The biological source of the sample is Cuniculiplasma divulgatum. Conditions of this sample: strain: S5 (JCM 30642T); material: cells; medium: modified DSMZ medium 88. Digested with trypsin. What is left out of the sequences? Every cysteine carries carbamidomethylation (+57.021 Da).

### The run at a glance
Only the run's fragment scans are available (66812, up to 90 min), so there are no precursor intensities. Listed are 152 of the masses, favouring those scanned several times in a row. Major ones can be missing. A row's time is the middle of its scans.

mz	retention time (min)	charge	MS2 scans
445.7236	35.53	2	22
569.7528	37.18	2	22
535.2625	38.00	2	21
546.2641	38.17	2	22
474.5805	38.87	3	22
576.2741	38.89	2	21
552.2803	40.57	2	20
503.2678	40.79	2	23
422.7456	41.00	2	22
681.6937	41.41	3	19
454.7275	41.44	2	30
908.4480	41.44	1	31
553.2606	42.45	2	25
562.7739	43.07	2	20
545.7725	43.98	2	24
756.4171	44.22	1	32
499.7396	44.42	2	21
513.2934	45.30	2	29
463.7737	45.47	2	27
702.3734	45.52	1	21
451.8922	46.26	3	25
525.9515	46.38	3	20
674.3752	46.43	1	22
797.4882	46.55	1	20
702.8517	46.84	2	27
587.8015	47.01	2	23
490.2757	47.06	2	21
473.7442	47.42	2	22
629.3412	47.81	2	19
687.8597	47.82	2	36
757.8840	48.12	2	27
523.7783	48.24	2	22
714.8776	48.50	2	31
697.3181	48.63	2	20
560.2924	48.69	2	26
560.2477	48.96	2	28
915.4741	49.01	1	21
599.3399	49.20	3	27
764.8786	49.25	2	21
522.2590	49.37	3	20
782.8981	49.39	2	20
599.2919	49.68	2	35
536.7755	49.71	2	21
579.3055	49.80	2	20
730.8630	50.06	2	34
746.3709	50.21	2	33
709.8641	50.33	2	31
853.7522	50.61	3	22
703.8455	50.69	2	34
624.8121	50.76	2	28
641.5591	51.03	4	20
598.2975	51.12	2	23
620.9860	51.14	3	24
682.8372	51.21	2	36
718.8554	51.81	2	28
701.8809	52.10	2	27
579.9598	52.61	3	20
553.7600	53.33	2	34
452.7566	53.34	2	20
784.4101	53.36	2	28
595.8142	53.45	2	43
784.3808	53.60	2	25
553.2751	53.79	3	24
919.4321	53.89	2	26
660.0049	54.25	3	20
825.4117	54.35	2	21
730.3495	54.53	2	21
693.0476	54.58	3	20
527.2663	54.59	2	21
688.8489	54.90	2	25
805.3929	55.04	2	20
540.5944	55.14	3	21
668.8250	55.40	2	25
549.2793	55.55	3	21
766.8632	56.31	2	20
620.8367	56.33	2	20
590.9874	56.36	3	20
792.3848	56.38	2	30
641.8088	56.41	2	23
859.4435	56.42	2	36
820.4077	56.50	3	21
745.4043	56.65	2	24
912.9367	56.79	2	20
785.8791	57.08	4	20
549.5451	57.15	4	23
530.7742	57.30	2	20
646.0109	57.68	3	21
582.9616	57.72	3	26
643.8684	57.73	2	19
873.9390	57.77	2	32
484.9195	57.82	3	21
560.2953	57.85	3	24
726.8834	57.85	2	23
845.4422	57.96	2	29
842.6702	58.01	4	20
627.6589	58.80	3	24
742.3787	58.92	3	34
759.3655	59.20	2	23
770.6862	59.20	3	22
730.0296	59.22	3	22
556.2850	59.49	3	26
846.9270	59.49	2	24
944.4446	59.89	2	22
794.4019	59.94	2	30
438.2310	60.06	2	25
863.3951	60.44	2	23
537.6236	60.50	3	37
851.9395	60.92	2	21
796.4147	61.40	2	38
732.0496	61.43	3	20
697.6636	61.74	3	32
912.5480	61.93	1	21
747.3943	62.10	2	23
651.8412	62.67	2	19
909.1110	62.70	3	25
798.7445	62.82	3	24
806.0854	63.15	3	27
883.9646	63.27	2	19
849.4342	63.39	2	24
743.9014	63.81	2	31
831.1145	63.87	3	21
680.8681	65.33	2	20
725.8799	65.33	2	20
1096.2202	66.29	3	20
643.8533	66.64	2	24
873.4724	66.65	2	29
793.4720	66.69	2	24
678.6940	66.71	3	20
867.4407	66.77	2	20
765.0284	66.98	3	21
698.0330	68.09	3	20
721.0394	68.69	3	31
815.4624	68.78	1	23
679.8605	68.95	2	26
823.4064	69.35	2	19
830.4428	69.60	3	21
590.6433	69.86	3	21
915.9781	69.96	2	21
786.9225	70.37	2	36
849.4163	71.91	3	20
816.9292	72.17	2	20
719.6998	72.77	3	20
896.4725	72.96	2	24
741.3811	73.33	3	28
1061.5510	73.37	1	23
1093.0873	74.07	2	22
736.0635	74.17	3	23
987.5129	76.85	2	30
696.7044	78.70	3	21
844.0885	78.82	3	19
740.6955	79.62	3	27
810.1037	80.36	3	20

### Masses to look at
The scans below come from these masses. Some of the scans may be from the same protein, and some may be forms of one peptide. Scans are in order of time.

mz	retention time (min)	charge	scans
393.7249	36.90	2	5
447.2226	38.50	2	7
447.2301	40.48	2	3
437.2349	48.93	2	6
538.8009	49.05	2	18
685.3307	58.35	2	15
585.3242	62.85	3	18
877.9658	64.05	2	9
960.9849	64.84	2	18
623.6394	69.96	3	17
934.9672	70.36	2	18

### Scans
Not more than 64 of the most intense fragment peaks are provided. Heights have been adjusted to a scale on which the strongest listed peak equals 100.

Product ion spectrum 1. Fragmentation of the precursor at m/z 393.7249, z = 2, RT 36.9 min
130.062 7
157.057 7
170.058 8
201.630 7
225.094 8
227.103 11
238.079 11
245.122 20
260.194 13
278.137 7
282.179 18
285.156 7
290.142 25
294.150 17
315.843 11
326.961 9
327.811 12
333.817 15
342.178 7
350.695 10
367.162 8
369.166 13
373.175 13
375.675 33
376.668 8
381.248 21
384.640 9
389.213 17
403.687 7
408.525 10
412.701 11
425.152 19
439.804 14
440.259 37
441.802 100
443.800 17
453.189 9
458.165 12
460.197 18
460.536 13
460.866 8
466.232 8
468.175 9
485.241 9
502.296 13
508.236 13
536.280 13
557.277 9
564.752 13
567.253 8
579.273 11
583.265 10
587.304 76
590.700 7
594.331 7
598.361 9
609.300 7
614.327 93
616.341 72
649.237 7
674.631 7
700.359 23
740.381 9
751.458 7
Candidates, best first:
- AVNIVDR [good]
Protein: Metalloendopeptidase (CSP5_0149, A0A1N5SAY5)
Assigned peaks:
- 290.142: y2
- 389.213: y3
- 502.296: y4
- 616.341: y5
- 285.156: b3
- 594.331: b6-H2O

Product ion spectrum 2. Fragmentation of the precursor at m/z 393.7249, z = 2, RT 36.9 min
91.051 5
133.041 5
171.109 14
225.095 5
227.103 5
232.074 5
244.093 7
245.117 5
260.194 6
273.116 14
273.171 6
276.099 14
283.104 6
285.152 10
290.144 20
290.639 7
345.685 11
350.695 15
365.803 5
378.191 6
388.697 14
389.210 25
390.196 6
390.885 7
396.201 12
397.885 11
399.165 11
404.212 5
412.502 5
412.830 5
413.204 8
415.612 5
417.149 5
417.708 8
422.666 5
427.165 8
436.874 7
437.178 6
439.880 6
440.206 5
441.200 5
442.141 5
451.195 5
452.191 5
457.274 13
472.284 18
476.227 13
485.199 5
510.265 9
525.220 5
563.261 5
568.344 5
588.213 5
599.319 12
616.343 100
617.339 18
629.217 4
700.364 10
The same precursor as scan 1 and at about the same time. Recurring here: scan 1's b3, y2, y3 and y5.
Candidates, best first:
- AVNIVDR [good]
Protein: Metalloendopeptidase (CSP5_0149, A0A1N5SAY5)
Assigned peaks:
- 290.144: y2
- 389.210: y3
- 616.343: y5
- 285.152: b3
- 273.116: y2-NH3
- 599.319: y5-NH3

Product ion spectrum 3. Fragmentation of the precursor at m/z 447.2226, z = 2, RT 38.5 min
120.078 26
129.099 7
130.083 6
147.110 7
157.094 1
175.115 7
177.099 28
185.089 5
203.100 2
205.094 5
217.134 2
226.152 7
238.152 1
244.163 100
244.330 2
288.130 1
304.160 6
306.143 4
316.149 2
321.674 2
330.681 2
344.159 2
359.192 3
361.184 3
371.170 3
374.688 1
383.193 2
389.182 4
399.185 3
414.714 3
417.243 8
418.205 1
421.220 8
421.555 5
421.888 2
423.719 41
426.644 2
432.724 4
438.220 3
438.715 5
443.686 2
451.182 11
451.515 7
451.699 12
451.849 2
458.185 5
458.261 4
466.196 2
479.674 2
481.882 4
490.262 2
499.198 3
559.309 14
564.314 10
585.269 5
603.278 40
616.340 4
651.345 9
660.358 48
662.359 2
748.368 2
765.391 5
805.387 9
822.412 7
Candidates, best first:
- AGNSFIER [good]
Protein: Metalloendopeptidase (CSP5_0149, A0A1N5SAY5)
Assigned peaks:
- 175.115: y1
- 304.160: y2
- 417.243: y3
- 564.314: y4
- 651.345: y5
- 765.391: y6
- 383.193: y6 2+
- 822.412: y7
- 748.368: y6-NH3
- 374.688: y6-NH3 2+
- 805.387: y7-NH3
- 438.220: precursor-H2O 2+
- 438.715: precursor-NH3 2+

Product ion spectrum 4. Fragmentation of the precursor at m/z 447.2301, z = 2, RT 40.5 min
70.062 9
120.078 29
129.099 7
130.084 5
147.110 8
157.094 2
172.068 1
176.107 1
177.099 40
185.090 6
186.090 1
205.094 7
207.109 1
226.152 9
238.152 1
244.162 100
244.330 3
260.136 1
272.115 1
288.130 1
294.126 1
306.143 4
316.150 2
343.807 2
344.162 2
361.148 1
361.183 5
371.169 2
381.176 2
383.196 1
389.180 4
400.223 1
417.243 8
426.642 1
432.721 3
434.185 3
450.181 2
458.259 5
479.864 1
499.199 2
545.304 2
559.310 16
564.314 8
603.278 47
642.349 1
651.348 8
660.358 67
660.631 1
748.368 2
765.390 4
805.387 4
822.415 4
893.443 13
The same precursor as scan 3, but 2 min later. The peaks in common include scan 3's y3, y4, y5, y6, y6 2+ and y7.
Candidates, best first:
- AGNSFIER [good]
Protein: Metalloendopeptidase (CSP5_0149, A0A1N5SAY5)
Assigned peaks:
- 417.243: y3
- 564.314: y4
- 651.348: y5
- 765.390: y6
- 383.196: y6 2+
- 822.415: y7
- 400.223: y3-NH3
- 748.368: y6-NH3
- 805.387: y7-NH3
- 893.443: precursor

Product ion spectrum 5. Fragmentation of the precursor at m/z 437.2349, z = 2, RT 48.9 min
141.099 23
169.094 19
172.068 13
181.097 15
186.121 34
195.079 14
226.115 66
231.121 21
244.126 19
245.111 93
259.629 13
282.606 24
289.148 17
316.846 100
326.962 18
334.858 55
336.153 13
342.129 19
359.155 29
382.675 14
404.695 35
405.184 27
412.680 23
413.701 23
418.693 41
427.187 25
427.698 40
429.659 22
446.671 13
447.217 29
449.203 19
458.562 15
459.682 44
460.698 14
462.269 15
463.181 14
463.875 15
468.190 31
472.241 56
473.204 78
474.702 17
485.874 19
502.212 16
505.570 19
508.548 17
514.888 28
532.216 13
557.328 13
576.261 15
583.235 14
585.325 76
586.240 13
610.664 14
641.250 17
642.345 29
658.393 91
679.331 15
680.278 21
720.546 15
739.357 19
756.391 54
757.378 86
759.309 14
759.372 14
Candidates, best first:
- KDDLLGNV [firm]
Protein: Metalloendopeptidase (CSP5_0149, A0A1N5SAY5)
Assigned peaks:
- 289.148: y3
- 244.126: b2
- 359.155: b3
- 472.241: b4
- 585.325: b5
- 642.345: b6
- 756.391: b7
- 226.115: b2-H2O
- 342.129: b3-NH3
- 739.357: b7-NH3
- 557.328: a5

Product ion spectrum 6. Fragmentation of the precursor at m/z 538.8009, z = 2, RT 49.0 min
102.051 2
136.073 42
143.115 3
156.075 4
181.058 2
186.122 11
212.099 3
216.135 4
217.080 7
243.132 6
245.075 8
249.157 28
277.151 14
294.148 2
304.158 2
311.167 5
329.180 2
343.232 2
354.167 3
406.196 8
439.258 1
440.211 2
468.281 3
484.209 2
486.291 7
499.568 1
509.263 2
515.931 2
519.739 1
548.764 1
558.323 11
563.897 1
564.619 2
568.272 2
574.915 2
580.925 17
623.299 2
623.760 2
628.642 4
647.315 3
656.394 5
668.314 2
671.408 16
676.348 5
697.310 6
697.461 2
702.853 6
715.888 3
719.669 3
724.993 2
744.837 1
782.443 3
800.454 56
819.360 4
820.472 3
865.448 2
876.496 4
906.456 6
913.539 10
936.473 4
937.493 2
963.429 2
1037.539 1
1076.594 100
Candidates, best first:
- YLEISQVPK [firm]
Protein: Metalloendopeptidase (CSP5_0149, A0A1N5SAY5)
Assigned peaks:
- 343.232: y3
- 558.323: y5
- 671.408: y6
- 800.454: y7
- 913.539: y8
- 277.151: b2
- 406.196: b3
- 782.443: y7-H2O
- 249.157: a2
- 1076.594: precursor
- 329.180: int(ISQ)
- 136.073: imm(Y)

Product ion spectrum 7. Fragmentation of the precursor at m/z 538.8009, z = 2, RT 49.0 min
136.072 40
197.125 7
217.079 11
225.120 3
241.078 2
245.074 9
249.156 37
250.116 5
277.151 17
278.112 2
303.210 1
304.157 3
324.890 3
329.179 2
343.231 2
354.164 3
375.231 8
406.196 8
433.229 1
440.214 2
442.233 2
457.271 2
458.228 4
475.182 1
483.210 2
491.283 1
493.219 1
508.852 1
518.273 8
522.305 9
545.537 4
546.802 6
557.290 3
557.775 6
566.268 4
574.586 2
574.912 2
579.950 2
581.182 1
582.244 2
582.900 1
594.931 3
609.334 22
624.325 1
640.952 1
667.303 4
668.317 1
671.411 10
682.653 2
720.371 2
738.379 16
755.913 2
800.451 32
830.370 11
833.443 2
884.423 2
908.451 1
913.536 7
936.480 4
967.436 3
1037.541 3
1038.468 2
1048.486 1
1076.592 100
Same precursor as scan 6 and at about the same time. Shared peaks include scan 6's b2, b3, y3, y6, y7 and y8.
Candidates, best first:
- YLEISQVPK [firm]
Protein: Metalloendopeptidase (CSP5_0149, A0A1N5SAY5)
Assigned peaks:
- 343.231: y3
- 671.411: y6
- 800.451: y7
- 913.536: y8
- 457.271: y8 2+
- 277.151: b2
- 406.196: b3
- 833.443: b7
- 249.156: a2
- 1076.592: precursor
- 329.179: int(ISQ)
- 458.228: int(EISQ)

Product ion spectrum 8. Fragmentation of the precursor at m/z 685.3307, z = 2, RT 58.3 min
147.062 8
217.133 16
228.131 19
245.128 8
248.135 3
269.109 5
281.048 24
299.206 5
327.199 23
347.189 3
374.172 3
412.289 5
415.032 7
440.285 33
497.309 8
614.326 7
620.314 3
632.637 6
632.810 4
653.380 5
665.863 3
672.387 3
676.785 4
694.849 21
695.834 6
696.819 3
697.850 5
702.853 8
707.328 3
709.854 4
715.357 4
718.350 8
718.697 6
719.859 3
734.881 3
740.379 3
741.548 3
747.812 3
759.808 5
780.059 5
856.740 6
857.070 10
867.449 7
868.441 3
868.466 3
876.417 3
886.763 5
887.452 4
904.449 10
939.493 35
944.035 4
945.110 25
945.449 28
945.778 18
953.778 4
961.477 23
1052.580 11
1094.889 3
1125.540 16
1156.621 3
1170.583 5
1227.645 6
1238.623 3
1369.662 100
Candidates, best first:
- MLEEYSLEDLK [good]
Protein: Metalloendopeptidase (CSP5_0149, A0A1N5SAY5)
Assigned peaks:
- 867.449: y7
- 1125.540: y9
- 1238.623: y10
- 245.128: b2
- 374.172: b3
- 217.133: a2
- 1369.662: precursor

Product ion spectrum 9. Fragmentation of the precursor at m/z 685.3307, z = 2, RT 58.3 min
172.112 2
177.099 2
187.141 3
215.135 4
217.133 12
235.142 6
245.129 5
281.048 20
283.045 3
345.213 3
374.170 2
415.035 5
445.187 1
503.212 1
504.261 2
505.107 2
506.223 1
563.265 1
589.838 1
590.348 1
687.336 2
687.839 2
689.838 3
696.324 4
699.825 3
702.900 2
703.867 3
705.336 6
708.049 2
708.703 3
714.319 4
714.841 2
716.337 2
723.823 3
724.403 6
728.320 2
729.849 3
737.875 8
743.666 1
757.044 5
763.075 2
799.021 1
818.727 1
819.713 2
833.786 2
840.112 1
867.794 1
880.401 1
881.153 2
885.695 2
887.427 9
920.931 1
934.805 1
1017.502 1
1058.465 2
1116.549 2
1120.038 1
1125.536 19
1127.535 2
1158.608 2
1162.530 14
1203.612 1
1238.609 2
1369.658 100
The same precursor as scan 8 and at about the same time. Recurring here: scan 8's b2, b3, y9 and y10.
Candidates, best first:
- MLEEYSLEDLK [good]
Protein: Metalloendopeptidase (CSP5_0149, A0A1N5SAY5)
Assigned peaks:
- 504.261: y4
- 1125.536: y9
- 563.265: y9 2+
- 1238.609: y10
- 245.129: b2
- 374.170: b3
- 503.212: b4
- 687.336: y6-NH3
- 217.133: a2

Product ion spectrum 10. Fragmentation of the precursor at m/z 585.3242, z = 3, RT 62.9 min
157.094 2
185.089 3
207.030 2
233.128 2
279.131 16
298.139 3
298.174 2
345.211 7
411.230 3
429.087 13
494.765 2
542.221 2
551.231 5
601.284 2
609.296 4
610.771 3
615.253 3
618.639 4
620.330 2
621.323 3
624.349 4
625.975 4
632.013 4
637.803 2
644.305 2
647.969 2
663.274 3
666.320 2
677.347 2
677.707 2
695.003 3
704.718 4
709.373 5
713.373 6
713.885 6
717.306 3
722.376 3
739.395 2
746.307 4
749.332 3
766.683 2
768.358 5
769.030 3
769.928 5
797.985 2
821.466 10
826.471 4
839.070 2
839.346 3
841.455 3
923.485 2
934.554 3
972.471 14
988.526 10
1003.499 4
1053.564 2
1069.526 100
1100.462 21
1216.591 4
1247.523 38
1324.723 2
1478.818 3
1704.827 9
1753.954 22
Candidates, best first:
- LYDSLEVLPGLHVNGK [tentative]
Protein: Metalloendopeptidase (CSP5_0149, A0A1N5SAY5), if the peptide is right
Assigned peaks:
- 821.466: y8
- 411.230: y8 2+
- 934.554: y9
- 739.395: y14 2+
- 1753.954: precursor

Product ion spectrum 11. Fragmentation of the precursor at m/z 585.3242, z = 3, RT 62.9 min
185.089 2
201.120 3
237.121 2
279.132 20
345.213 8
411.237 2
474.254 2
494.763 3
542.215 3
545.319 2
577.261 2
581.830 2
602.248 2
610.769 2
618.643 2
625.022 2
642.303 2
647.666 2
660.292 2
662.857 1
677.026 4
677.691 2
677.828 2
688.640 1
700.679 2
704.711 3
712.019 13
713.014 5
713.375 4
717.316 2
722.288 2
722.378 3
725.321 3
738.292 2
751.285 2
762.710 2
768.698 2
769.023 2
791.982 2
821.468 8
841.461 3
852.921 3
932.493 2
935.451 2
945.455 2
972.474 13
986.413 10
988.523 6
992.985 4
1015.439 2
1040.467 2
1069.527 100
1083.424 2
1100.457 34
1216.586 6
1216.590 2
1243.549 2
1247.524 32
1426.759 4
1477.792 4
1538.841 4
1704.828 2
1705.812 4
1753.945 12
Candidates, best first:
- LYDSLEVLPGLHVNGK [tentative]
Protein: Metalloendopeptidase (CSP5_0149, A0A1N5SAY5), if the peptide is right
Assigned peaks:
- 821.468: y8
- 411.237: y8 2+
- 581.830: y11 2+
- 1477.792: y14
- 1753.945: precursor

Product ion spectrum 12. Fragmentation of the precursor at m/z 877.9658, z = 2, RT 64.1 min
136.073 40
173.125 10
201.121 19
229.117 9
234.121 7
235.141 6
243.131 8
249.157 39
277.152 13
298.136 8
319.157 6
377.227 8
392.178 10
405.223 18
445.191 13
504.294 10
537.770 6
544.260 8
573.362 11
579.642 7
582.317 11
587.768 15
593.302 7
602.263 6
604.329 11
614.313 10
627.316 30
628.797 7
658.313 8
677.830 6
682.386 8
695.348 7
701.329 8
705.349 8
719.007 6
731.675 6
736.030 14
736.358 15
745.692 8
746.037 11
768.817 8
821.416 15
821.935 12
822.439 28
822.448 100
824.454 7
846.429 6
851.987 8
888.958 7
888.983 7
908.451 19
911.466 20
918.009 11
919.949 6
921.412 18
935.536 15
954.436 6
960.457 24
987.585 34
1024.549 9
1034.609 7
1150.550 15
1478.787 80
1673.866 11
Candidates, best first:
- LYDSLEVLPGLHVN(deam)GK [speculative]
Protein: Metalloendopeptidase (CSP5_0149, A0A1N5SAY5), if the peptide is right
Assigned peaks:
- 319.157: y3
- 822.448: y8
- 935.536: y9
- 1034.609: y10
- 582.317: y11 2+
- 682.386: y13 2+
- 1478.787: y14
- 821.416: y15 2+
- 277.152: b2
- 392.178: b3
- 249.157: a2
- 405.223: int(PGLH)
- 445.191: int(DSLE)
- 504.294: int(PGLHV)
- 136.073: imm(Y)

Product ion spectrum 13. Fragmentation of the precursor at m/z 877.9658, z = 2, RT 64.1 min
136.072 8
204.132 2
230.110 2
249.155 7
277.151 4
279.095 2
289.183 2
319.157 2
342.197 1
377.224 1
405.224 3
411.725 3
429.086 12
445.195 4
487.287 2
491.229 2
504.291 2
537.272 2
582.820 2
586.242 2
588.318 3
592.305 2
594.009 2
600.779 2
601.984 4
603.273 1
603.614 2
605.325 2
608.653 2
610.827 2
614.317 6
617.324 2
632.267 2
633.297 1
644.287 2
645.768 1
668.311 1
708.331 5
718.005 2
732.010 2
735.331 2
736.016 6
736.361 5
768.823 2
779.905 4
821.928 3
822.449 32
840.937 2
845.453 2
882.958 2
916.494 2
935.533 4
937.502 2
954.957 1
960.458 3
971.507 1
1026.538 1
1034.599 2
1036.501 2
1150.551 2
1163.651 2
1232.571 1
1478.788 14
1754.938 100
Candidates, best first: not identified

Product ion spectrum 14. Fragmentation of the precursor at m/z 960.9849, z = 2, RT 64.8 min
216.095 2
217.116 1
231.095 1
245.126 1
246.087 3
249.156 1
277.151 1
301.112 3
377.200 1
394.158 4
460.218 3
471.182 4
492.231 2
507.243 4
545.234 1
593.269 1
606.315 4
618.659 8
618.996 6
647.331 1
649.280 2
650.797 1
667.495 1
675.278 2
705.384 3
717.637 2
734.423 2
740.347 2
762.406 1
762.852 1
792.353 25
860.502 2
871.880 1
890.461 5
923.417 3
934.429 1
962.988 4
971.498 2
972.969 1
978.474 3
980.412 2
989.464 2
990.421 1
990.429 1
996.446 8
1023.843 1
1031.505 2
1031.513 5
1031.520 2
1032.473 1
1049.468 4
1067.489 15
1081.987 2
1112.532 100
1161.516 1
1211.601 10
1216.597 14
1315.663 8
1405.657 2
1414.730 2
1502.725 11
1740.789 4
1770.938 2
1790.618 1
Candidates, best first:
- TEYIVVGQPEVLDAMEK [firm]
Protein: Metalloendopeptidase (CSP5_0149, A0A1N5SAY5)
Assigned peaks:
- 593.269: y5
- 1031.505: y9
- 1216.597: y11
- 1315.663: y12
- 1414.730: y13
- 231.095: b2
- 394.158: b3
- 507.243: b4
- 606.315: b5
- 705.384: b6
- 762.406: b7
- 890.461: b8
- 460.218: y4-H2O

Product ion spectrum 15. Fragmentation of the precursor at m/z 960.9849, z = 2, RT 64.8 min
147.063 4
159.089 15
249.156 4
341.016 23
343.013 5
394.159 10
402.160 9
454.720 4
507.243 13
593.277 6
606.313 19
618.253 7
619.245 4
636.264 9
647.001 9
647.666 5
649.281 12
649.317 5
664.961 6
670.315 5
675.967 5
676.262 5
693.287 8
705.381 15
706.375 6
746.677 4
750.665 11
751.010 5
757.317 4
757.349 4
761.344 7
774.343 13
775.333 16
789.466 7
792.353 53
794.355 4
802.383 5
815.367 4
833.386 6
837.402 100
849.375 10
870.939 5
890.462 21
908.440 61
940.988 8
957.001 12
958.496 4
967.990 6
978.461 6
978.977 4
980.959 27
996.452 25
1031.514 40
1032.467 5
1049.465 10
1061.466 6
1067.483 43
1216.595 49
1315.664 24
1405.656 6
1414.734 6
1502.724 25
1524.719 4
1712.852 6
The same precursor as scan 14 and at about the same time. Shared peaks include that scan's b4, b5, b6, b8, y9, y11, y12 and y13.
Candidates, best first:
- TEYIVVGQPEVLDAMEK [good]
Protein: Metalloendopeptidase (CSP5_0149, A0A1N5SAY5)
Assigned peaks:
- 1031.514: y9
- 1216.595: y11
- 1315.664: y12
- 1414.734: y13
- 394.159: b3
- 507.243: b4
- 606.313: b5
- 705.381: b6
- 890.462: b8
- 649.317: y12-H2O 2+

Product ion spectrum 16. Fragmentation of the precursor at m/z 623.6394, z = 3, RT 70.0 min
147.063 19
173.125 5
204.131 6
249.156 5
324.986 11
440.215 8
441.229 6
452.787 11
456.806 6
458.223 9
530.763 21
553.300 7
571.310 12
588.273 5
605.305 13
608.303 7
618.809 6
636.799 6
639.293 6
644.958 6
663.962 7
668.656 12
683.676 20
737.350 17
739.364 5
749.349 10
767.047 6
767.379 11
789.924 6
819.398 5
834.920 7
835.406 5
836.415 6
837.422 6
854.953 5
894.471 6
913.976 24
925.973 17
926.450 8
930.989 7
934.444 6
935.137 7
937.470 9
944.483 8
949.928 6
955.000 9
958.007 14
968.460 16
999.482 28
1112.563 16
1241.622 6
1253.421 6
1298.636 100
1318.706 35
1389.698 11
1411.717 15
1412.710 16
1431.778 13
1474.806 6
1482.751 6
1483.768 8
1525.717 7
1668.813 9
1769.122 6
Candidates, best first:
- SIGEALGELYVEQEFGK [good]
Protein: Metalloendopeptidase (CSP5_0149, A0A1N5SAY5)
Assigned peaks:
- 204.131: y2
- 608.303: y5
- 737.350: y6
- 836.415: y7
- 999.482: y8
- 1112.563: y9
- 1241.622: y10
- 1298.636: y11
- 1411.717: y12
- 1482.751: y13
- 1668.813: y15
- 834.920: y15 2+
- 458.223: b5
- 571.310: b6
- 1389.698: b13
- 819.398: y7-NH3
- 440.215: b5-H2O
- 553.300: b6-H2O
- 739.364: b8-H2O
- 837.422: y7 isotope
- 1412.710: y12 isotope

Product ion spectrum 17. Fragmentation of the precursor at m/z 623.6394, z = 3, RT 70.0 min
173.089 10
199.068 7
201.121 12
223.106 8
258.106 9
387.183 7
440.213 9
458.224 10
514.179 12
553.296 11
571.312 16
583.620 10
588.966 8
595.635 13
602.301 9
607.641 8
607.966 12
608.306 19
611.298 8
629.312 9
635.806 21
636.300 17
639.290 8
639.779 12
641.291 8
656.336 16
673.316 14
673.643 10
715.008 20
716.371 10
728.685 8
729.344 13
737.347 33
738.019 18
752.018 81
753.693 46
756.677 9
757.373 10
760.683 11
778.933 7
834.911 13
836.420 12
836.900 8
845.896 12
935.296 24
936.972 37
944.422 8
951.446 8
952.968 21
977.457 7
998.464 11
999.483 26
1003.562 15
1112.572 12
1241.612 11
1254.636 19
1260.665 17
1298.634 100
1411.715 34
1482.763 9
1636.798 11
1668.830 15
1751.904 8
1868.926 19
The same precursor as scan 16 and at about the same time. Recurring here: that scan's y8, y9, y10, y11, y12, y13, y15 and y15 2+.
Candidates, best first:
- SIGEALGELYVEQEFGK [good]
Protein: Metalloendopeptidase (CSP5_0149, A0A1N5SAY5)
Assigned peaks:
- 608.306: y5
- 737.347: y6
- 836.420: y7
- 999.483: y8
- 1112.572: y9
- 1241.612: y10
- 1298.634: y11
- 1411.715: y12
- 1482.763: y13
- 1668.830: y15
- 834.911: y15 2+
- 201.121: b2
- 387.183: b4
- 458.224: b5
- 571.312: b6
- 757.373: b8
- 440.213: b5-H2O
- 553.296: b6-H2O
- 1868.926: precursor

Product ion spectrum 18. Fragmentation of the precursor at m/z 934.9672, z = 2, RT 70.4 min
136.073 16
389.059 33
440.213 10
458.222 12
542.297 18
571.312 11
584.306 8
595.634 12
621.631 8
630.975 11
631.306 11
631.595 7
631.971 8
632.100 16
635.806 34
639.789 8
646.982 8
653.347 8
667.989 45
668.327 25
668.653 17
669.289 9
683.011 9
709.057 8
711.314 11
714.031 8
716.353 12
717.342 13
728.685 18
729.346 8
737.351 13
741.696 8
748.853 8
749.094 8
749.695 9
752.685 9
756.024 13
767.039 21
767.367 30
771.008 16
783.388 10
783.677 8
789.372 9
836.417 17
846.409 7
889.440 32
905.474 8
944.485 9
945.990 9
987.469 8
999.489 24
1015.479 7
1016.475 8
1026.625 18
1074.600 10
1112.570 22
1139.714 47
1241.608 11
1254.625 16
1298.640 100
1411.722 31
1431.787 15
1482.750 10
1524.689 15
Same neutral mass as scan 16, in a different charge state and at about the same time. The peaks in common include that scan's y6, y7, y8, y9, y10, y11, y12 and y13.
Candidates, best first:
- SIGEALGELYVEQEFGK [firm]
Protein: Metalloendopeptidase (CSP5_0149, A0A1N5SAY5)
Assigned peaks:
- 737.351: y6
- 836.417: y7
- 999.489: y8
- 1112.570: y9
- 1241.608: y10
- 1298.640: y11
- 1411.722: y12
- 1482.750: y13
- 458.222: b5
- 571.312: b6
- 440.213: b5-H2O

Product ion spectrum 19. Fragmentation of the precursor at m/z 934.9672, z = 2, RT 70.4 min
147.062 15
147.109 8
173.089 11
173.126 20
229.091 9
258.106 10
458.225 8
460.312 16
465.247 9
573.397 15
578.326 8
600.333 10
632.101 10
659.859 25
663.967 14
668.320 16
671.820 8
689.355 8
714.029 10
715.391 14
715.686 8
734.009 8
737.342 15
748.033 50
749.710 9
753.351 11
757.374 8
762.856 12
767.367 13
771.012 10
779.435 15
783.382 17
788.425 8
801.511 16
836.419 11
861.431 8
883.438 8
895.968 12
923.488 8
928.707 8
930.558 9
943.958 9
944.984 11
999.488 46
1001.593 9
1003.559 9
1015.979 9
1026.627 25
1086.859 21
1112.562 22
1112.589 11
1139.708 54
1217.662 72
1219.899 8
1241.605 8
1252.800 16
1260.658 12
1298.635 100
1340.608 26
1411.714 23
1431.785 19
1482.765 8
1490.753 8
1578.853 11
Same precursor as scan 18 and at about the same time. Recurring here: that scan's y6, y7, y8, y9, y10, y11, y12 and y13.
Candidates, best first:
- SIGEALGELYVEQEFGK [firm]
Protein: Metalloendopeptidase (CSP5_0149, A0A1N5SAY5)
Assigned peaks:
- 737.342: y6
- 836.419: y7
- 999.488: y8
- 1112.562: y9
- 1241.605: y10
- 1298.635: y11
- 1411.714: y12
- 1482.765: y13
- 458.225: b5
- 757.374: b8
- 173.126: a2

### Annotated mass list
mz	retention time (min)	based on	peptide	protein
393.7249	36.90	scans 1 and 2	AVNIVDR	Metalloendopeptidase (A0A1N5SAY5)
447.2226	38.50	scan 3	AGNSFIER	Metalloendopeptidase (A0A1N5SAY5)
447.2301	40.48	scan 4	AGNSFIER	Metalloendopeptidase (A0A1N5SAY5)
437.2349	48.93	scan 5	KDDLLGNV	Metalloendopeptidase (A0A1N5SAY5)
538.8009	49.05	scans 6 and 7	YLEISQVPK	Metalloendopeptidase (A0A1N5SAY5)
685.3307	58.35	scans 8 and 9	MLEEYSLEDLK	Metalloendopeptidase (A0A1N5SAY5)
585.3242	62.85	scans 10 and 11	LYDSLEVLPGLHVNGK (uncertain)	Metalloendopeptidase (A0A1N5SAY5), if the peptide is right
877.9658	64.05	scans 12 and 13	LYDSLEVLPGLHVN(deam)GK (only a guess)	Metalloendopeptidase (A0A1N5SAY5), if the peptide is right
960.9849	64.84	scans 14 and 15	TEYIVVGQPEVLDAMEK	Metalloendopeptidase (A0A1N5SAY5)
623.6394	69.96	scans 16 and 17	SIGEALGELYVEQEFGK	Metalloendopeptidase (A0A1N5SAY5)
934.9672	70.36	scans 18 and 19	SIGEALGELYVEQEFGK	Metalloendopeptidase (A0A1N5SAY5)

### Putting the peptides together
- Scans 1, 2, 3, 4, 5, 6, 7, 8, 9, 14, 15, 16, 17, 18 and 19: 7 peptides of Metalloendopeptidase (CSP5_0149, A0A1N5SAY5). These scans cover residues 10-17, 265-301, 345-368 and 430-437 of its 673 residues. Scans 10, 11 and 12 may belong here too.